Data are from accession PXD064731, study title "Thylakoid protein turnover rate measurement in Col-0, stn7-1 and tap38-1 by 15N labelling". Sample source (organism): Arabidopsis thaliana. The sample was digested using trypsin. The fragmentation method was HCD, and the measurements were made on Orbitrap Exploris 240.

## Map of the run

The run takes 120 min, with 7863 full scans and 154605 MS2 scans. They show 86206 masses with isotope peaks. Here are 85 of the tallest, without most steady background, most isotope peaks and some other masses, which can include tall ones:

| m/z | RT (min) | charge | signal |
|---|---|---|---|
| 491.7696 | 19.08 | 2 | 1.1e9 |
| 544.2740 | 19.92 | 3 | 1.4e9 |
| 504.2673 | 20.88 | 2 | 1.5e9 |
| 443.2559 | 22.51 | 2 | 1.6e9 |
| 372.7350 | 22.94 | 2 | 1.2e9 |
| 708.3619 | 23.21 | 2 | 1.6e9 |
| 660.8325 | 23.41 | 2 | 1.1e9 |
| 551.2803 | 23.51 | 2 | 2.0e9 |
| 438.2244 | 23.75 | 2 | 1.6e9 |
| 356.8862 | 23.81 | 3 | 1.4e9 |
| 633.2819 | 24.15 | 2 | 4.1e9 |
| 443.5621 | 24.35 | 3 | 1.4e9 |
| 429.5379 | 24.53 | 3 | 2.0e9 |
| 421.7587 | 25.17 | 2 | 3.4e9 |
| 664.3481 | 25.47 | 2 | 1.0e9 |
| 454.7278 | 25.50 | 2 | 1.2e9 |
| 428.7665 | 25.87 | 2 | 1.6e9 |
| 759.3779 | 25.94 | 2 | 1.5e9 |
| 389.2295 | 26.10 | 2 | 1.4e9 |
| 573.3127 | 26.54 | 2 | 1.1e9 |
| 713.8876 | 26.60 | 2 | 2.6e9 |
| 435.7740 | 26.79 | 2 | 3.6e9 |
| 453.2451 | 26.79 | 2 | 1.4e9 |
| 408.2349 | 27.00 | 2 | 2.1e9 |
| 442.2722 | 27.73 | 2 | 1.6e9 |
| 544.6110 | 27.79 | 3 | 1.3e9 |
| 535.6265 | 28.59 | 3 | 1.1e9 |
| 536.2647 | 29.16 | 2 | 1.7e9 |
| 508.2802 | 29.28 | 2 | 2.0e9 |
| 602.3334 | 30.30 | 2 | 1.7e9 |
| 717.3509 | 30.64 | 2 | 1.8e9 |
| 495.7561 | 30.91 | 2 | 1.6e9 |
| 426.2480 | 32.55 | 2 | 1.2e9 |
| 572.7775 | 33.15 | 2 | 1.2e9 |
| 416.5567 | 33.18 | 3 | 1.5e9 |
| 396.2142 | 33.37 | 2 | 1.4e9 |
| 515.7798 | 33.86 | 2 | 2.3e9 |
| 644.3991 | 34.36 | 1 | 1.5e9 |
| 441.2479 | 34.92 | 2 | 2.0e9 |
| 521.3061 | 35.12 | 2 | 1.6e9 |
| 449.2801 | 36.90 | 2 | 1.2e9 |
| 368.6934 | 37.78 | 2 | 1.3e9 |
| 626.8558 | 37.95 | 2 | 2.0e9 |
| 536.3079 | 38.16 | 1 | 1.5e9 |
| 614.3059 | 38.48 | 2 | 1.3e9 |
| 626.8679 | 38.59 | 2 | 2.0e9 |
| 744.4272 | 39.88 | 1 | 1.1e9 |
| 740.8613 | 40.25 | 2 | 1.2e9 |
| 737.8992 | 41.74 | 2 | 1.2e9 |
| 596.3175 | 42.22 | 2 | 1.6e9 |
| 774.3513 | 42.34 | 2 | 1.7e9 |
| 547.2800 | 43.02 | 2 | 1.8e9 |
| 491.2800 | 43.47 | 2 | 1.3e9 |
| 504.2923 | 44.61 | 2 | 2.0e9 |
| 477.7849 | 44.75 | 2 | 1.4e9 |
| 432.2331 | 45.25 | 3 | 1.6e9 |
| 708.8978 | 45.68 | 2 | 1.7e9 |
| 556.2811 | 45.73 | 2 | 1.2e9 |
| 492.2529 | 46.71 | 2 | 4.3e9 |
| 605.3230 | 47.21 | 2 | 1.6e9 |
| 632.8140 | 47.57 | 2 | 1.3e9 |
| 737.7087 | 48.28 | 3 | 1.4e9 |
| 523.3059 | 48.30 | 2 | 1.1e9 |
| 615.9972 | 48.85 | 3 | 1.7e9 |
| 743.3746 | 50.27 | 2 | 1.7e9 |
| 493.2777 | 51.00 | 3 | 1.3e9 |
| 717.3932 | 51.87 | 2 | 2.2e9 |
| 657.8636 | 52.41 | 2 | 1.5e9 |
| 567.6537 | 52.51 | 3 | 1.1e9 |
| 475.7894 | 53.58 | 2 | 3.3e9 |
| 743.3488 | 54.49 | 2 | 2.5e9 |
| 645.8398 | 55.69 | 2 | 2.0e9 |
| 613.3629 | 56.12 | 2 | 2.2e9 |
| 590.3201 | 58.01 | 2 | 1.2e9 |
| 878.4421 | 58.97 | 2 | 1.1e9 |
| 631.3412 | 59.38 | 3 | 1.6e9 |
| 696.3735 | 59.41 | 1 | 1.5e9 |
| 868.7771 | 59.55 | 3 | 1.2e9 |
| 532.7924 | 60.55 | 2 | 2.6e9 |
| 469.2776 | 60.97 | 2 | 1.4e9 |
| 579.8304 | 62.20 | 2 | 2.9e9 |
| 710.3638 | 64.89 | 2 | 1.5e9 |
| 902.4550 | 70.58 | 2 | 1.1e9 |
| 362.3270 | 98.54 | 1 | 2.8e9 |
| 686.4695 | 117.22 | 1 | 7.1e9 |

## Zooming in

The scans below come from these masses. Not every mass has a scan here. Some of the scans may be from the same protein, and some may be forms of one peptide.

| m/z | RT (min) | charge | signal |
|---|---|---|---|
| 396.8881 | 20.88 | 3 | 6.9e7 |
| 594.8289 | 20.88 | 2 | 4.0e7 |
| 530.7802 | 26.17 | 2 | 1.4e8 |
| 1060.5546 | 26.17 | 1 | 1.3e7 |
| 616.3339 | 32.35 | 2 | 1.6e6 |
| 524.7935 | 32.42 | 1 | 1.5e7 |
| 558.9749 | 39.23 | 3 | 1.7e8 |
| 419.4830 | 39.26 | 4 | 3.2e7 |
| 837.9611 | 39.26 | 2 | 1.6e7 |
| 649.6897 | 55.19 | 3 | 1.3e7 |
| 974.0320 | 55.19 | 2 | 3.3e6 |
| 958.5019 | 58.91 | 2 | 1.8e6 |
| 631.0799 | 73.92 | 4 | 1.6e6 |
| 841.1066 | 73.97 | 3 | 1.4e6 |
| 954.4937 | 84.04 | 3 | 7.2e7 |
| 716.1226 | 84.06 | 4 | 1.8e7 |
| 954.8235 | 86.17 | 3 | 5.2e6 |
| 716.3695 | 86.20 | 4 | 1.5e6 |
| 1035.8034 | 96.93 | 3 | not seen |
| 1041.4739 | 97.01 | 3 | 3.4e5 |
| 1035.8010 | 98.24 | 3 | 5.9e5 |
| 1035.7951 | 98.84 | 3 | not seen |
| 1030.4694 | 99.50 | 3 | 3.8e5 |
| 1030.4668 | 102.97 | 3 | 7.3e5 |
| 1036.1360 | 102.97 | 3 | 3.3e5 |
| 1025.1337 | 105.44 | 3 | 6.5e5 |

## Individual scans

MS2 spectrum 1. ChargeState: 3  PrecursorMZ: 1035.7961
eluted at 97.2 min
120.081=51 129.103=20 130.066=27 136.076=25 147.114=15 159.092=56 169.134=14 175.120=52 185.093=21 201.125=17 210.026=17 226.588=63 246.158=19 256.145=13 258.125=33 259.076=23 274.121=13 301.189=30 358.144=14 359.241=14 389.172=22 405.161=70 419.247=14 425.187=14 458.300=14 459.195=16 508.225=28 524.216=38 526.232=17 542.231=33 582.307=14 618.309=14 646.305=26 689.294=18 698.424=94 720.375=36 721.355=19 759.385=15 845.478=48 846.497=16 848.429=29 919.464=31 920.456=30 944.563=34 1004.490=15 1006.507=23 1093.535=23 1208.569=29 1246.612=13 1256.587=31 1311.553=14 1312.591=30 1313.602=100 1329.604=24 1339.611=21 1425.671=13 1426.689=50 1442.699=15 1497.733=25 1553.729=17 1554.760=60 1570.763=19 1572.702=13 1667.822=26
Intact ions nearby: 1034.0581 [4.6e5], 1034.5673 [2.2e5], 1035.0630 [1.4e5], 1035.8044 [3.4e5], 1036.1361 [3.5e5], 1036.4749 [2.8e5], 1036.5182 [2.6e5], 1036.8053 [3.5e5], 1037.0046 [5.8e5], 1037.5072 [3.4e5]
Top hit: [Gln->pyro-Glu]-QM[Oxidation]VTTFGM[Oxidation]SDIGPWSLMDSSAQSDVIMR 0.75; else [Gln->pyro-Glu]-QM[Oxidation]VTTFGMSDIGPWSLM[Oxidation]DSSAQSDVIMR 0.10
These differ only in where the modification sits.
Fragment assignments, taking the likeliest candidate: 120.08 -> imm. F, 159.09 -> imm. W, 175.12 -> y1, 259.08 -> b2, 358.14 -> b3, 419.25 -> y3, 459.20 -> b4, 542.23 -> b5-H2O, 689.29 -> b6-H2O, 720.38 -> y6, 848.43 -> y7, 919.46 -> y8, 1006.51 -> y9, 1093.54 -> y10, 1208.57 -> y11, 1339.61 -> y12

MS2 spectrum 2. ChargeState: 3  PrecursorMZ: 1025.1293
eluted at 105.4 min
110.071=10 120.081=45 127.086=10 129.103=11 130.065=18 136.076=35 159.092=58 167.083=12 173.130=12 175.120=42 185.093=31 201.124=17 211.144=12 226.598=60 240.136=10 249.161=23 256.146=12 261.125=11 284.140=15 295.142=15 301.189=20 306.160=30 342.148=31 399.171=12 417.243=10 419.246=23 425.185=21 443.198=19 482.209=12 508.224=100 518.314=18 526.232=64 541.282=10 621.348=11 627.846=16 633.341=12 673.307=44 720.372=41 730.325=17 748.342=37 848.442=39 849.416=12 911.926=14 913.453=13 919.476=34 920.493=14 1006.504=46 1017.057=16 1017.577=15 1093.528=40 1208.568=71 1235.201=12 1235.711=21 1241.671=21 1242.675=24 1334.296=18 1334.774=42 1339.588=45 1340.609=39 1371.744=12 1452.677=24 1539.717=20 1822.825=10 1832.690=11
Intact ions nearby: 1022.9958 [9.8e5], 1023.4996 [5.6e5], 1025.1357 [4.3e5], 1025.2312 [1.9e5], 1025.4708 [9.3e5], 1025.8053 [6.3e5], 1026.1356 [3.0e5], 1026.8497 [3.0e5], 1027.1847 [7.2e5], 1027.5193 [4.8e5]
Top hit: [Gln->pyro-Glu]-QMVTTFGMSDIGPWSLMDSSAQSDVIMR 0.99
Fragment assignments: 120.08 -> imm. F, 159.09 -> imm. W, 173.13 -> int VT-CO, 175.12 -> y1, 201.12 -> int VT, 256.15 -> int PW-CO, 284.14 -> int PW, 306.16 -> y2, 342.15 -> b3, 419.25 -> y3, 425.19 -> b4-H2O, 443.20 -> b4, 518.31 -> y4, 526.23 -> b5-H2O, 633.34 -> y5, 673.31 -> b6-H2O, 720.37 -> y6, 730.33 -> b7-H2O, 748.34 -> b7, 848.44 -> y7, 911.93 -> y16 2+, 919.48 -> y8, 1006.50 -> y9, 1093.53 -> y10, 1208.57 -> y11, 1339.59 -> y12, 1452.68 -> y13, 1539.72 -> y14, 1822.83 -> y16

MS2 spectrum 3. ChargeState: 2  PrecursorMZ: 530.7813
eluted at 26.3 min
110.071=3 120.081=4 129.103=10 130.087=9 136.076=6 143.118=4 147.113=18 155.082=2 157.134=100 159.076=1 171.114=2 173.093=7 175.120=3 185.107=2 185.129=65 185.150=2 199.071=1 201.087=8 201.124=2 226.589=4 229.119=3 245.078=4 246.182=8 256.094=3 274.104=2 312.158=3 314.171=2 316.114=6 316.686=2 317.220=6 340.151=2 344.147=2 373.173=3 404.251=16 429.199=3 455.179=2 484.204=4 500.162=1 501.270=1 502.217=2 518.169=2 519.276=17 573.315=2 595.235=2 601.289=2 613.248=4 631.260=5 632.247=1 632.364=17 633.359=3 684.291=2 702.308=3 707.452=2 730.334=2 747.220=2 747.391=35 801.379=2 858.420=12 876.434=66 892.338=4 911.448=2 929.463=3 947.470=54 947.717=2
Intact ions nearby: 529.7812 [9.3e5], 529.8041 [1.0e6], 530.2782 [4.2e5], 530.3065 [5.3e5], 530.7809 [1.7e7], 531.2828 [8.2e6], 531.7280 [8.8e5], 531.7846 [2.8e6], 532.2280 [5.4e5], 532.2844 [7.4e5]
Top hit: LAEDIDSAVK 0.99
Fragment assignments: 129.10 -> y1-H2O, 130.09 -> y1-NH3, 143.12 -> int AV-CO, 147.11 -> y1, 157.13 -> a2, 159.08 -> int SA, 171.11 -> int AV, 173.09 -> int AE-CO, 185.13 -> b2, 201.09 -> int AE, 201.12 -> int DI-CO, 229.12 -> int DI, 245.08 -> int ED, 246.18 -> y2, 256.09 -> int DSA-H2O, 274.10 -> int DSA, 314.17 -> b3, 316.11 -> int AED, 316.69 -> y6 2+, 317.22 -> y3, 344.15 -> int DID, 373.17 -> int DSAV, 404.25 -> y4, 429.20 -> b4, 501.27 -> y5-H2O, 519.28 -> y5, 632.36 -> y6, 747.39 -> y7, 858.42 -> y8-H2O, 876.43 -> y8, 929.46 -> y9-H2O, 947.47 -> y9

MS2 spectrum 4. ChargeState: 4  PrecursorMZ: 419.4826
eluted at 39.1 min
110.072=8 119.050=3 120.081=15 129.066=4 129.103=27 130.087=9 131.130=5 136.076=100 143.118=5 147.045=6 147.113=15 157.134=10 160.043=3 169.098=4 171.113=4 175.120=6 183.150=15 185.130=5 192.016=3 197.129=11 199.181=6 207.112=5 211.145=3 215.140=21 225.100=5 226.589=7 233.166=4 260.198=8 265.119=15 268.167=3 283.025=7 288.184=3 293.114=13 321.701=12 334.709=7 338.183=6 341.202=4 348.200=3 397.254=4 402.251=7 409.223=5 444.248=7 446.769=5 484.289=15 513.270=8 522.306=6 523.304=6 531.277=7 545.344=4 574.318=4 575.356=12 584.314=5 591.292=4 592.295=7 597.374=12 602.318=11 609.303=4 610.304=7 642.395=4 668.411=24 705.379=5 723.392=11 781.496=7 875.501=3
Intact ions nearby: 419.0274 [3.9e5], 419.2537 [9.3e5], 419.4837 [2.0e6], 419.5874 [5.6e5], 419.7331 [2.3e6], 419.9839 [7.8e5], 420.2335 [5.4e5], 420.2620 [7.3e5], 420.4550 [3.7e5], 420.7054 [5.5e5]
Top hit: KLSDSAYEIALSHIK 0.99
Fragment assignments: 110.07 -> imm. H, 129.10 -> y1-H2O, 130.09 -> y1-NH3, 136.08 -> imm. Y, 147.11 -> y1, 157.13 -> int IA-CO, 185.13 -> int IA, 225.10 -> int SH, 260.20 -> y2, 265.12 -> int YE-CO, 293.11 -> int YE, 334.71 -> y6 2+, 338.18 -> int LSH, 397.25 -> y3, 409.22 -> int ALSH, 444.25 -> b4, 446.77 -> y8-H2O 2+, 484.29 -> y4, 513.27 -> b5-H2O, 531.28 -> b5, 574.32 -> a6, 597.37 -> y5, 602.32 -> b6, 668.41 -> y6, 781.50 -> y7

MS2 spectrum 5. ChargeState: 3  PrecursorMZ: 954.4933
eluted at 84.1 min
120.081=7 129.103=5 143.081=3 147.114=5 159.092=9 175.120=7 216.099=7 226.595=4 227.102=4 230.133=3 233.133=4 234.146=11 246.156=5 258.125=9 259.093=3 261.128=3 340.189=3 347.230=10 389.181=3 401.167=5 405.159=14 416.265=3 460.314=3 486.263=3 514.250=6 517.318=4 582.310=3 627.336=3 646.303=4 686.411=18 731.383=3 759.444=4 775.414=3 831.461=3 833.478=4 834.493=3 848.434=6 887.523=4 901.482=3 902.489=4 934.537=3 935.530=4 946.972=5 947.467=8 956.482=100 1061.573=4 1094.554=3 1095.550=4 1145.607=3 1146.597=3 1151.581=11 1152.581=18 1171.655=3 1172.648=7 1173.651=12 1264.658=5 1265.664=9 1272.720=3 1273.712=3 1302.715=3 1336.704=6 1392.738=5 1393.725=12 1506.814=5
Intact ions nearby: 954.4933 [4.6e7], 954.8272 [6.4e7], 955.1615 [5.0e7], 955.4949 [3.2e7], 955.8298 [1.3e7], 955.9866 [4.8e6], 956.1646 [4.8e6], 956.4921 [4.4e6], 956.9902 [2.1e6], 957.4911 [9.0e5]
Top hit: AAEEIIFGDSEVTTGAVGDLQQITGLAR 0.90
Fragment assignments: 120.08 -> imm. F, 143.08 -> b2, 175.12 -> y1, 246.16 -> y2, 401.17 -> b4, 416.27 -> y4, 514.25 -> b5, 517.32 -> y5, 627.34 -> b6, 1171.66 -> y11

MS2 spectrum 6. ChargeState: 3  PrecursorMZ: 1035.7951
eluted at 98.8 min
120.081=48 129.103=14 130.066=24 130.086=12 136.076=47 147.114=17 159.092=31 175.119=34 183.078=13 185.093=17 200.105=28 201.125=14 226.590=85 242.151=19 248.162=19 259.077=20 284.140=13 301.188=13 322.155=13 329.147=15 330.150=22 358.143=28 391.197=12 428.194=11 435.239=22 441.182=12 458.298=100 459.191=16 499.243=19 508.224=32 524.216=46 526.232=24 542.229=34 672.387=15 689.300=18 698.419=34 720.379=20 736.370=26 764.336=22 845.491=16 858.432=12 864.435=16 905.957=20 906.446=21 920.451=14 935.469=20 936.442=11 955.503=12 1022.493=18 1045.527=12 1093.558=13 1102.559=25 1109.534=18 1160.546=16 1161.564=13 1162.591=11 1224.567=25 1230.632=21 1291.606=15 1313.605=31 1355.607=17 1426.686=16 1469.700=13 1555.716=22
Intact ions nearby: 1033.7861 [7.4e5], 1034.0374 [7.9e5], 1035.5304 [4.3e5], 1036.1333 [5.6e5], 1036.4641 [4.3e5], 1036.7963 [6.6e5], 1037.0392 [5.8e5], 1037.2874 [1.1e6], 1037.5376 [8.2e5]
Top hit: [Gln->pyro-Glu]-QM[Oxidation]VTTFGMSDIGPWSLMDSSAQSDVIM[Oxidation]R 0.99
Fragment assignments: 120.08 -> imm. F, 159.09 -> imm. W, 175.12 -> y1, 259.08 -> b2, 322.16 -> y2, 330.15 -> a3, 358.14 -> b3, 428.19 -> int GPWS, 435.24 -> y3, 441.18 -> b4-H2O, 459.19 -> b4, 542.23 -> b5-H2O, 689.30 -> b6-H2O, 736.37 -> y6, 764.34 -> b7, 864.44 -> y7, 935.47 -> y8, 1022.49 -> y9, 1045.53 -> y10-CH4SO, 1109.53 -> y10, 1224.57 -> y11, 1291.61 -> y12-CH4SO, 1355.61 -> y12, 1555.72 -> y14

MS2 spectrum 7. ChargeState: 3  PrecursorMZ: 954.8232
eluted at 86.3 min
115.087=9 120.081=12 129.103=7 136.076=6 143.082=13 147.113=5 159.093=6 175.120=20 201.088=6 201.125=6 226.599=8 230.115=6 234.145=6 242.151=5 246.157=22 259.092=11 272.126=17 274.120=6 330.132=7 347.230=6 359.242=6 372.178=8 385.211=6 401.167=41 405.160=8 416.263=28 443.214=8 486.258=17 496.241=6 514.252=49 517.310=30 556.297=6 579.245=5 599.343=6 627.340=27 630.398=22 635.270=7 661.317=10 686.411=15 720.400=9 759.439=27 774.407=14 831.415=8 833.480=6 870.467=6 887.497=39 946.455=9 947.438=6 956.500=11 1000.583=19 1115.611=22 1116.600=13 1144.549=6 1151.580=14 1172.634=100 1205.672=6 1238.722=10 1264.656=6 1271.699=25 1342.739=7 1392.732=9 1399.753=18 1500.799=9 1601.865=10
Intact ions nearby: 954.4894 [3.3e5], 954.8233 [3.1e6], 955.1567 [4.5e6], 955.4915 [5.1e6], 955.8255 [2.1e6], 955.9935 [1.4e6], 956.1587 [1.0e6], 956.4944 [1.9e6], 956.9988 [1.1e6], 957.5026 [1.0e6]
Relative to scan 5, this peptide measures about 0.99 Da heavier. Recurring here: that scan's b2, b4, b5, b6, y1, y2, y4 and y5. Shifted by that mass: that scan's y11 to 1172.63.
Top hit: AAEEIIFGDSEVTTGAVGDLQQ[Deamidated]ITGLAR 0.99
Fragment assignments: 115.09 -> a2, 120.08 -> imm. F, 143.08 -> b2, 175.12 -> y1, 201.09 -> int AE, 201.13 -> int VT, 230.12 -> int TGA, 242.15 -> int LQ, 246.16 -> y2, 259.09 -> int EE, 272.13 -> b3, 330.13 -> int AEE, 359.24 -> y3, 372.18 -> int EEI, 385.21 -> int VGDL, 401.17 -> b4, 416.26 -> y4, 443.21 -> int AEEI, 486.26 -> a5, 496.24 -> b5-H2O, 514.25 -> b5, 517.31 -> y5, 599.34 -> a6, 627.34 -> b6, 630.40 -> y6, 759.44 -> y7, 774.41 -> b7, 870.47 -> y8-NH3, 887.50 -> y8, 946.46 -> b9, 1000.58 -> y9, 1115.61 -> y10, 1172.63 -> y11, 1271.70 -> y12, 1342.74 -> y13, 1399.75 -> y14, 1500.80 -> y15, 1601.87 -> y16

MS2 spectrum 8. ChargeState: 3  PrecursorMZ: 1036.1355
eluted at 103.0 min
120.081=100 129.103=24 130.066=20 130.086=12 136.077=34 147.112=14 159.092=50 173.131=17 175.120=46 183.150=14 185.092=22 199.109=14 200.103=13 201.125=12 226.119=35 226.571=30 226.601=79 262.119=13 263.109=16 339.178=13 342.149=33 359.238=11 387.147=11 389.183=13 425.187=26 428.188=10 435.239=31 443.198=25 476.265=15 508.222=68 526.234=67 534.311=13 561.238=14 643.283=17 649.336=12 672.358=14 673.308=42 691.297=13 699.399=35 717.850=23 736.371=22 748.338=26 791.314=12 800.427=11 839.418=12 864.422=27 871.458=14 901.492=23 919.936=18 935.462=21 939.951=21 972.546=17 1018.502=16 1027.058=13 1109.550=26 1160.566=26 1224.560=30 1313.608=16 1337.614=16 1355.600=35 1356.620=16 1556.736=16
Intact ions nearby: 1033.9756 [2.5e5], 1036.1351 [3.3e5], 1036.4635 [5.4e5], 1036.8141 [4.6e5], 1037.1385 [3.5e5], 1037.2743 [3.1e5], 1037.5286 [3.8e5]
Relative to scan 6, the neutral mass is about 1.02 Da heavier. Recurring here: scan 6's y1, y3, y6, y7, y8, y11 and y12.
Top hit: QMVTTFGMSDIGPWSLMDSSAQSDVIM[Oxidation]R 0.90
Fragment assignments: 120.08 -> imm. F, 159.09 -> imm. W, 175.12 -> y1, 342.15 -> b3-NH3, 435.24 -> y3, 443.20 -> b4-NH3, 534.31 -> y4, 649.34 -> y5, 736.37 -> y6, 748.34 -> b7-NH3, 800.43 -> y7-CH4SO, 864.42 -> y7, 919.94 -> y16 2+, 935.46 -> y8, 1160.57 -> y11-CH4SO, 1224.56 -> y11, 1355.60 -> y12

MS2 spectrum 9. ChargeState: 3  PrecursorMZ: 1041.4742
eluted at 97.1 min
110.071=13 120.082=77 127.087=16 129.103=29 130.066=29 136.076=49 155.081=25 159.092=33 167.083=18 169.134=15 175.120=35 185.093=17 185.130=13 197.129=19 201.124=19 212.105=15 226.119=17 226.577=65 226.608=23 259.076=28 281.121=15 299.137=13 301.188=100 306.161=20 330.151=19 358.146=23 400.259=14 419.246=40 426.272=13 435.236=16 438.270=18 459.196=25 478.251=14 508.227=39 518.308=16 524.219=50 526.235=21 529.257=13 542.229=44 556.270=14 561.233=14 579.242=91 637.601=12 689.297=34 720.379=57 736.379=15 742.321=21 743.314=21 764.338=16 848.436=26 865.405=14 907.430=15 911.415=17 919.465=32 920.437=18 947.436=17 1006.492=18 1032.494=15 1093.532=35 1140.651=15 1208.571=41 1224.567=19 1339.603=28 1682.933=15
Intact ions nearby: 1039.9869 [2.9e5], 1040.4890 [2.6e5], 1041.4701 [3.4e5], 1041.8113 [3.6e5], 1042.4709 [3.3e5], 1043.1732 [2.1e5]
Against scan 2, this peptide measures about 49.03 Da heavier. Recurring here: that scan's y4, y6, y7, y8, y9, y10, y11 and y12.
Top hit: QM[Oxidation]VTTFGM[Oxidation]SDIGPWSLMDSSAQSDVIMR 0.85; else QM[Oxidation]VTTFGMSDIGPWSLM[Oxidation]DSSAQSDVIMR 0.05
These differ only in where the modification sits.
Fragment assignments, taking the likeliest candidate: 120.08 -> imm. F, 159.09 -> imm. W, 175.12 -> y1, 212.11 -> b2-CH4SO, 259.08 -> b2-NH3, 306.16 -> y2, 358.15 -> b3-NH3, 419.25 -> y3, 459.20 -> b4-NH3, 518.31 -> y4, 720.38 -> y6, 764.34 -> b7-NH3, 848.44 -> y7, 919.47 -> y8, 1006.49 -> y9, 1093.53 -> y10, 1208.57 -> y11, 1339.60 -> y12

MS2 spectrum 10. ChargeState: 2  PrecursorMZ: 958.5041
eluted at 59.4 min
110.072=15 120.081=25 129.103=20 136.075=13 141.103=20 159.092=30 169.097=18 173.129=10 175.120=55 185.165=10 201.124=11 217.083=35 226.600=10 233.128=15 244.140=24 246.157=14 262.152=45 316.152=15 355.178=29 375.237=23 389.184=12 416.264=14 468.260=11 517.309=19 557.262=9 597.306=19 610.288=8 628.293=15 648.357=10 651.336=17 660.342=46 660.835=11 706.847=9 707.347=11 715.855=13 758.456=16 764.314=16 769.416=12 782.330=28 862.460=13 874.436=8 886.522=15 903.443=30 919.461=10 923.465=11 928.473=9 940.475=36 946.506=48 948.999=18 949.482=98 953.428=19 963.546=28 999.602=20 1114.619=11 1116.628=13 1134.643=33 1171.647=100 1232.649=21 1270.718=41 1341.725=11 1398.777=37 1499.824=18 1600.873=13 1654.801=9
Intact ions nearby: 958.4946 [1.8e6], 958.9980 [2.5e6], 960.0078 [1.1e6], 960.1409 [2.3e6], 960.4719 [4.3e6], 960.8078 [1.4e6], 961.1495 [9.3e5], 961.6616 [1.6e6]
Relative to scan 5, the neutral mass is about 945.46 Da lighter. The peaks in common include that scan's y1, y2, y4, y5 and y11.
Top hit: SEVTTGAVGDLQQITGLAR 0.99
Fragment assignments: 175.12 -> y1, 217.08 -> b2, 246.16 -> y2, 316.15 -> b3, 416.26 -> y4, 517.31 -> y5, 557.26 -> b6-H2O, 628.29 -> b7-H2O, 758.46 -> y7, 886.52 -> y8, 999.60 -> y9, 1114.62 -> y10, 1171.65 -> y11, 1270.72 -> y12, 1398.78 -> y14, 1499.82 -> y15, 1600.87 -> y16

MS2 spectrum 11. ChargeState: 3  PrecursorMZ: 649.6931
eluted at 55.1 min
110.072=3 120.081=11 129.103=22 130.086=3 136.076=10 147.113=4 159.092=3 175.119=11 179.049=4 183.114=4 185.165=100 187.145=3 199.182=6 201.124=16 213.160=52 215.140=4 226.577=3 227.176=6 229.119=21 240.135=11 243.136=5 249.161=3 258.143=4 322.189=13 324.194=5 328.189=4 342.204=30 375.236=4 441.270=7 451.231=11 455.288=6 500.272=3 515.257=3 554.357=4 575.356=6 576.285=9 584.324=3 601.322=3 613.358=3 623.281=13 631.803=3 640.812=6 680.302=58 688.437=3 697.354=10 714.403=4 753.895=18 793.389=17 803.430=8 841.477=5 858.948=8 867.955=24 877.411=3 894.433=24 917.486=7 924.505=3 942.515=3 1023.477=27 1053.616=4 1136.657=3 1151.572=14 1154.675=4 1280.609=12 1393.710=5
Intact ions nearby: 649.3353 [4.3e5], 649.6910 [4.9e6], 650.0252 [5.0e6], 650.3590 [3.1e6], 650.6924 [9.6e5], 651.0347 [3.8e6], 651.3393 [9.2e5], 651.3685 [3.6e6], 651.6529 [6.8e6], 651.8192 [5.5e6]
Top hit: LVEVLLEKETIGGDEFR 0.99
Fragment assignments: 120.08 -> imm. F, 175.12 -> y1, 185.17 -> a2, 187.15 -> int TI-CO, 199.18 -> int LL-CO, 201.12 -> int VE-CO, 213.16 -> b2, 215.14 -> int TI, 227.18 -> int LL, 229.12 -> int VE, 240.14 -> int EK-H2O, 243.14 -> int LE, 258.14 -> int EK, 322.19 -> y2, 324.19 -> b3-H2O, 328.19 -> int VEV, 342.20 -> b3, 441.27 -> b4, 451.23 -> y3, 455.29 -> int EVLL, 500.27 -> int LEKE, 554.36 -> b5, 576.29 -> y10 2+, 623.28 -> y5, 631.80 -> y11-H2O 2+, 640.81 -> y11 2+, 680.30 -> y6, 697.35 -> y12 2+, 753.90 -> y13 2+, 793.39 -> y7, 803.43 -> y14 2+, 858.95 -> y15-H2O 2+, 867.96 -> y15 2+, 877.41 -> y8-NH3, 894.43 -> y8, 917.49 -> y16 2+, 1023.48 -> y9, 1053.62 -> b9, 1136.66 -> b10-H2O, 1151.57 -> y10, 1154.68 -> b10, 1280.61 -> y11, 1393.71 -> y12

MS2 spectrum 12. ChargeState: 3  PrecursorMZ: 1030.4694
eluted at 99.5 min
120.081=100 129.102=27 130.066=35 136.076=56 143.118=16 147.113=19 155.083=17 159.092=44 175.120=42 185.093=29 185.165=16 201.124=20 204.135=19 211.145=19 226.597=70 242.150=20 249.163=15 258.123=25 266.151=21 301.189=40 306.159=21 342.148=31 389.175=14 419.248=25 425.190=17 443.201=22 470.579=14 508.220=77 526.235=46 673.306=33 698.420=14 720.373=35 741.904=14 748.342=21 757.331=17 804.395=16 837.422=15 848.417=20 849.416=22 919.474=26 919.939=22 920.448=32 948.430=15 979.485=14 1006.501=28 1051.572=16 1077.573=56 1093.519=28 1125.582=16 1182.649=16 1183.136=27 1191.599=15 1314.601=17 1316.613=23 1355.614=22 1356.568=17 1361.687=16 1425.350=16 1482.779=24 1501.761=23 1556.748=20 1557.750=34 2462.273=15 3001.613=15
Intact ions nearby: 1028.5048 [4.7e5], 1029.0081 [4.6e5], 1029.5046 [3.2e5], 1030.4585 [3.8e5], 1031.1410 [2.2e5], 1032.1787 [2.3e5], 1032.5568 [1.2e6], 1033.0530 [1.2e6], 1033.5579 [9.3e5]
Against scan 6, this peptide measures about 15.98 Da lighter. The peaks in common include that scan's y1 and y12. Shifted by that mass: that scan's b7 to 748.34, y8 to 919.47, y9 to 1006.50.
Top hit: [Gln->pyro-Glu]-QMVTTFGMSDIGPWSLM[Oxidation]DSSAQSDVIMR 0.99
Fragment assignments: 120.08 -> imm. F, 159.09 -> imm. W, 175.12 -> y1, 306.16 -> y2, 342.15 -> b3, 419.25 -> y3, 425.19 -> b4-H2O, 443.20 -> b4, 526.24 -> b5-H2O, 673.31 -> b6-H2O, 720.37 -> y6, 748.34 -> b7, 848.42 -> y7, 849.42 -> y7 isotope, 919.47 -> y8, 919.94 -> y16 2+, 920.45 -> y16 2+ isotope, 948.43 -> y17 2+, 1006.50 -> y9, 1093.52 -> y10, 1355.61 -> y12

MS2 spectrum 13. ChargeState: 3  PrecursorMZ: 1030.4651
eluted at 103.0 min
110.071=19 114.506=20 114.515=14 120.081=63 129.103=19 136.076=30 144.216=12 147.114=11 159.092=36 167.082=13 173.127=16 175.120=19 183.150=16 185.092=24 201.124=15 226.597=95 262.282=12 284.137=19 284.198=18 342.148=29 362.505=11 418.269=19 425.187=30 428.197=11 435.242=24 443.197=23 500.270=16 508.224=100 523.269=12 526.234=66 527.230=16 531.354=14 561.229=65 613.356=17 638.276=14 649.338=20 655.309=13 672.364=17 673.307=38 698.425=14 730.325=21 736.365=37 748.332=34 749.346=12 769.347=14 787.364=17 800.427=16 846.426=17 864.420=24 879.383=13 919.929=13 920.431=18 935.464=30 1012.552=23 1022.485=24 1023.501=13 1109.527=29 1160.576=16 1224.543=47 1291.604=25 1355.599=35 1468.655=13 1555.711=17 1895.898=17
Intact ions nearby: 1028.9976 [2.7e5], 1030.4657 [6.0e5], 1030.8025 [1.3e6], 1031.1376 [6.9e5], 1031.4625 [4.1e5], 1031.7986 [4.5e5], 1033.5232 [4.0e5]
Same precursor as scan 12, but 4 min later. A modification may sit on another residue here, which would move the fragments between the two sites. The peaks in common include that scan's b3, b4, b7, y1, y12 and y16 2+.
Top hit: [Gln->pyro-Glu]-QMVTTFGMSDIGPWSLMDSSAQSDVIM[Oxidation]R 0.99
Fragment assignments: 120.08 -> imm. F, 159.09 -> imm. W, 173.13 -> int VT-CO, 175.12 -> y1, 201.12 -> int VT, 342.15 -> b3, 425.19 -> b4-H2O, 428.20 -> int GPWS, 435.24 -> y3, 443.20 -> b4, 526.23 -> b5-H2O, 649.34 -> y5, 672.36 -> y6-CH4SO, 673.31 -> b6-H2O, 730.33 -> b7-H2O, 736.37 -> y6, 748.33 -> b7, 769.35 -> y14-H2O 2+, 800.43 -> y7-CH4SO, 846.43 -> y7-H2O, 864.42 -> y7, 879.38 -> b8, 919.93 -> y16 2+, 920.43 -> y16 2+ isotope, 935.46 -> y8, 1022.49 -> y9, 1109.53 -> y10, 1224.54 -> y11, 1291.60 -> y12-CH4SO, 1355.60 -> y12, 1468.66 -> y13, 1555.71 -> y14, 1895.90 -> y17

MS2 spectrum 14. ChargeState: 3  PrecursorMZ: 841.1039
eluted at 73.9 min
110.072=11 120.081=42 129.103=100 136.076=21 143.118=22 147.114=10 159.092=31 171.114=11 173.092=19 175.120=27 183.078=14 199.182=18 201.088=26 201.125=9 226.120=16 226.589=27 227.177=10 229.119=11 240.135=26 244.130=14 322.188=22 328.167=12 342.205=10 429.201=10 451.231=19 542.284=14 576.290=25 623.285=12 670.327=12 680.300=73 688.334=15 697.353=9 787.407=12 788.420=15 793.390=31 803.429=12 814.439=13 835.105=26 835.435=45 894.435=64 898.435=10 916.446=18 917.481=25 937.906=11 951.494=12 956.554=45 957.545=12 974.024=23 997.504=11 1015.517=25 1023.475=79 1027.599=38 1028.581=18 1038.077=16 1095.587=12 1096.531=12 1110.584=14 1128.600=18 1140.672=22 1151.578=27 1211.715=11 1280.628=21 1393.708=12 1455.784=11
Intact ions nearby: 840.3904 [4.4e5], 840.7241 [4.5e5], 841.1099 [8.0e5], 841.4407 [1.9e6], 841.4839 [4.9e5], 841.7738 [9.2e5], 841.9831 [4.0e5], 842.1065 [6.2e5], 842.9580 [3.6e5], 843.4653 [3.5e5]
Relative to scan 11, the neutral mass is about 574.23 Da heavier. Shared peaks include that scan's y9, y10, y10 2+, y11, y12, y12 2+, y14 2+ and y16 2+. Moved by the same mass: that scan's b2 to 787.41 (b7 here), b3 to 916.45 (b8 here), b4 to 1015.52 (b9 here), b5 to 1128.60 (b10 here).
Top hit: EAMDKLVEVLLEKETIGGDEFR 0.99
Fragment assignments: 120.08 -> imm. F, 143.12 -> int IG-CO, 171.11 -> int IG, 173.09 -> a2, 175.12 -> y1, 183.08 -> b2-H2O, 199.18 -> int LL-CO, 201.09 -> b2, 201.13 -> int VE-CO, 226.12 -> y3 2+, 227.18 -> int LL, 229.12 -> int VE, 244.13 -> int DK, 322.19 -> y2, 342.21 -> int LVE, 451.23 -> y3, 576.29 -> y10 2+, 623.29 -> y5, 670.33 -> b6-H2O, 680.30 -> y6, 688.33 -> b6, 697.35 -> y12 2+, 787.41 -> b7, 793.39 -> y7, 803.43 -> y14 2+, 814.44 -> b14 2+, 835.11 -> prec-H2O 3+, 835.44 -> prec-NH3 3+, 894.44 -> y8, 898.44 -> b8-H2O, 916.45 -> b8, 917.48 -> y16 2+, 974.02 -> y17 2+, 997.50 -> b9-H2O, 1015.52 -> b9, 1023.48 -> y9, 1038.08 -> y18 2+, 1095.59 -> y19 2+, 1110.58 -> b10-H2O, 1128.60 -> b10, 1151.58 -> y10, 1280.63 -> y11, 1393.71 -> y12

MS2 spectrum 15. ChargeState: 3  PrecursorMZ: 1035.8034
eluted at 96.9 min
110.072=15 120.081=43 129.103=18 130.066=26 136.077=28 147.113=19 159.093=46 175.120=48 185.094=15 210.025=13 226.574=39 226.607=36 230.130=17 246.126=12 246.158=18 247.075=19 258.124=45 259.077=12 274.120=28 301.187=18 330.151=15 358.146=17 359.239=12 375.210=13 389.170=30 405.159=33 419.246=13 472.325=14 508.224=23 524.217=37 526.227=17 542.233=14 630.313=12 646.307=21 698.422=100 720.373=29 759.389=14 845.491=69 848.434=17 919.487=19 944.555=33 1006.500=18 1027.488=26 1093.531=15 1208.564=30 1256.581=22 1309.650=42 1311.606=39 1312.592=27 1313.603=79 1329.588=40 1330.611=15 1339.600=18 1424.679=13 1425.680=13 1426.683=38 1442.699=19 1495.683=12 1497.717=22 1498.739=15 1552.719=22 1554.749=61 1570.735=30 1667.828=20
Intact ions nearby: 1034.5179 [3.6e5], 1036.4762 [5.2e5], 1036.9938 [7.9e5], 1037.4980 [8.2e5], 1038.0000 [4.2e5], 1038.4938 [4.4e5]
Same precursor as scan 6, but 2 min earlier. A modification may sit on another residue here, which would move the fragments between the two sites. The peaks in common include that scan's b2, b3 and y1.
Top hit: [Gln->pyro-Glu]-QM[Oxidation]VTTFGM[Oxidation]SDIGPWSLMDSSAQSDVIMR 0.80; else [Gln->pyro-Glu]-QM[Oxidation]VTTFGMSDIGPWSLM[Oxidation]DSSAQSDVIMR 0.10
These differ only in where the modification sits.
Fragment assignments, taking the likeliest candidate: 120.08 -> imm. F, 159.09 -> imm. W, 175.12 -> y1, 259.08 -> b2, 330.15 -> a3, 358.15 -> b3, 419.25 -> y3, 542.23 -> b5-H2O, 720.37 -> y6, 848.43 -> y7, 1006.50 -> y9, 1093.53 -> y10, 1208.56 -> y11, 1339.60 -> y12

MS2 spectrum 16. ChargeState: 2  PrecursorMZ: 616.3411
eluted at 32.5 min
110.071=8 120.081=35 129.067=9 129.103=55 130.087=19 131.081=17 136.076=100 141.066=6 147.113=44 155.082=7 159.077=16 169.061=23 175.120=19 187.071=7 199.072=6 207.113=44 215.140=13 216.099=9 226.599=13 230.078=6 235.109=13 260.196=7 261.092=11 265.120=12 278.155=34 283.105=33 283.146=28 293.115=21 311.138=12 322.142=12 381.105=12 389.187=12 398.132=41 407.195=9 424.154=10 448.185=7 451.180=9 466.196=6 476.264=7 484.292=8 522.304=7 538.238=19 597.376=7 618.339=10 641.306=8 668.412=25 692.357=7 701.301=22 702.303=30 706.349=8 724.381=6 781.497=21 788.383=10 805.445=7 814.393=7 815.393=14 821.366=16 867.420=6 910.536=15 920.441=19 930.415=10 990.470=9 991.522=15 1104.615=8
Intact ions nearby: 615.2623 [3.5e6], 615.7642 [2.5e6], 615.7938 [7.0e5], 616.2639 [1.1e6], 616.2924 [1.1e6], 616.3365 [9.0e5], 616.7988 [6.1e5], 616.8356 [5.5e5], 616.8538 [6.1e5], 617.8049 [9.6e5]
Against scan 4, this peptide measures about 443.23 Da lighter. Recurring here: that scan's y1, y2, y4, y5, y6 and y7.
Top hit: SAYEIALSHIK 0.99
Fragment assignments: 110.07 -> imm. H, 129.10 -> y1-H2O, 130.09 -> y1-NH3, 131.08 -> a2, 136.08 -> imm. Y, 141.07 -> b2-H2O, 147.11 -> y1, 159.08 -> b2, 260.20 -> y2, 322.14 -> b3, 451.18 -> b4, 484.29 -> y4, 597.38 -> y5, 668.41 -> y6, 781.50 -> y7, 910.54 -> y8

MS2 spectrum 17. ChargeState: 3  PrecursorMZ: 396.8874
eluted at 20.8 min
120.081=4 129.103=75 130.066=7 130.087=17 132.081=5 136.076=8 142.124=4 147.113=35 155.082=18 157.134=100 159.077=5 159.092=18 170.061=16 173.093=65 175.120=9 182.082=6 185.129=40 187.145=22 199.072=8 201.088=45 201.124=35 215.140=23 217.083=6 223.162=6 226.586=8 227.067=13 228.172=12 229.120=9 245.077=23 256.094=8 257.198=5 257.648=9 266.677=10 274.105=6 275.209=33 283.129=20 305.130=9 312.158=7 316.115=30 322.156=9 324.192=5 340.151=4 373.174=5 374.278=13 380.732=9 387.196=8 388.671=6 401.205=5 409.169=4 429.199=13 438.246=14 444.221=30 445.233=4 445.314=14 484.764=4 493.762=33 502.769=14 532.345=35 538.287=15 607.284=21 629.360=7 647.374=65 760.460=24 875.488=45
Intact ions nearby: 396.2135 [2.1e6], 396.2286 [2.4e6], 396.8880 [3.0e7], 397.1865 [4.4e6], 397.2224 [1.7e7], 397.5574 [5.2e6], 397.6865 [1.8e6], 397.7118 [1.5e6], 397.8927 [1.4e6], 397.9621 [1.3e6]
Compared with scan 3, this peptide measures about 128.09 Da heavier. The peaks in common include that scan's b2, b4 and y1. Moved by the same mass: that scan's y2 to 374.28 (y3 here), y3 to 445.31 (y4 here), y4 to 532.35 (y5 here), y5 to 647.37 (y6 here), y6 to 760.46 (y7 here).
Top hit: LAEDIDSAVKK 0.99
Fragment assignments: 129.10 -> y1-H2O, 130.09 -> y1-NH3, 147.11 -> y1, 157.13 -> a2, 159.08 -> int SA, 173.09 -> int AE-CO, 185.13 -> b2, 201.09 -> int AE, 201.12 -> int DI-CO, 217.08 -> int ED-CO, 223.16 -> y4 2+, 227.07 -> int ED-H2O, 228.17 -> int VK, 229.12 -> int DI, 245.08 -> int ED, 256.09 -> int DSA-H2O, 257.20 -> y2-H2O, 266.68 -> y5 2+, 274.11 -> int DSA, 275.21 -> y2, 316.12 -> int AED, 324.19 -> y6 2+, 373.17 -> int DSAV, 374.28 -> y3, 380.73 -> y7 2+, 401.21 -> a4, 429.20 -> b4, 438.25 -> y8 2+, 445.31 -> y4, 493.76 -> y9-H2O 2+, 502.77 -> y9 2+, 532.35 -> y5, 538.29 -> y10 2+, 629.36 -> y6-H2O, 647.37 -> y6, 760.46 -> y7, 875.49 -> y8

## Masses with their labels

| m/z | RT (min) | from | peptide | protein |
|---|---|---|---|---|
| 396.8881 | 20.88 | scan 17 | LAEDIDSAVKK | FTSH2 |
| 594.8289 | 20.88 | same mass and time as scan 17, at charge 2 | LAEDIDSAVKK | FTSH2 |
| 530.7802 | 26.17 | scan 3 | LAEDIDSAVK | FTSH2 |
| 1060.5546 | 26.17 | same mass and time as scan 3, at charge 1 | LAEDIDSAVK | FTSH2 |
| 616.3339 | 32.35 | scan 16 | SAYEIALSHIK | FTSH2 |
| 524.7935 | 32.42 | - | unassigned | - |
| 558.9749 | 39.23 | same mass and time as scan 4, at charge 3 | KLSDSAYEIALSHIK | FTSH2 |
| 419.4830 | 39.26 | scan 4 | KLSDSAYEIALSHIK | FTSH2 |
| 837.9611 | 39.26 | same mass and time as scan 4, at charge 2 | KLSDSAYEIALSHIK | FTSH2 |
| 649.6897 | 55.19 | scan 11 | LVEVLLEKETIGGDEFR | FTSH2 |
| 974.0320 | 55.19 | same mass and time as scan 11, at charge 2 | LVEVLLEKETIGGDEFR | FTSH2 |
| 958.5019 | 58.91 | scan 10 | SEVTTGAVGDLQQITGLAR | FTSH2 |
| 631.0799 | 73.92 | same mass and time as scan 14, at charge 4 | EAMDKLVEVLLEKETIGGDEFR | FTSH2 |
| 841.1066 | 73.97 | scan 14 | EAMDKLVEVLLEKETIGGDEFR | FTSH2 |
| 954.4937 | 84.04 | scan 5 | AAEEIIFGDSEVTTGAVGDLQQITGLAR | FTSH2 |
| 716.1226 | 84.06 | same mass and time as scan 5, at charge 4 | AAEEIIFGDSEVTTGAVGDLQQITGLAR | FTSH2 |
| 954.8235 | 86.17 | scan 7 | AAEEIIFGDSEVTTGAVGDLQQ[Deamidated]ITGLAR | FTSH2 |
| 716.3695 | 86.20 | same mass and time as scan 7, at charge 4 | AAEEIIFGDSEVTTGAVGDLQQ[Deamidated]ITGLAR | FTSH2 |
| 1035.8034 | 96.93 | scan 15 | [Gln->pyro-Glu]-QM[Oxidation]VTTFGM[Oxidation]SDIGPWSLMDSSAQSDVIMR (site uncertain) | FTSH2 |
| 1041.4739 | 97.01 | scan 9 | QM[Oxidation]VTTFGM[Oxidation]SDIGPWSLMDSSAQSDVIMR (site uncertain) | FTSH2 |
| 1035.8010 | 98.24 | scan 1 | [Gln->pyro-Glu]-QM[Oxidation]VTTFGM[Oxidation]SDIGPWSLMDSSAQSDVIMR (site uncertain) | FTSH2 |
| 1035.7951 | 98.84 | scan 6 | [Gln->pyro-Glu]-QM[Oxidation]VTTFGMSDIGPWSLMDSSAQSDVIM[Oxidation]R | FTSH2 |
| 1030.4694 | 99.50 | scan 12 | [Gln->pyro-Glu]-QMVTTFGMSDIGPWSLM[Oxidation]DSSAQSDVIMR | FTSH2 |
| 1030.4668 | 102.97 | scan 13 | [Gln->pyro-Glu]-QMVTTFGMSDIGPWSLMDSSAQSDVIM[Oxidation]R | FTSH2 |
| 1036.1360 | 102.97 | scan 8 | QMVTTFGMSDIGPWSLMDSSAQSDVIM[Oxidation]R | FTSH2 |
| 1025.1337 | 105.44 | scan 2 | [Gln->pyro-Glu]-QMVTTFGMSDIGPWSLMDSSAQSDVIMR | FTSH2 |

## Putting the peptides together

- Scans 1, 2, 3, 4, 5, 6, 7, 8, 9, 10, 11, 12, 13, 14, 15, 16 and 17: 9 peptides of ATP-dependent zinc metalloprotease FTSH 2, chloroplastic (FTSH2, O80860). These scans cover residues 548-603, 614-638 and 642-663 of its 695 residues.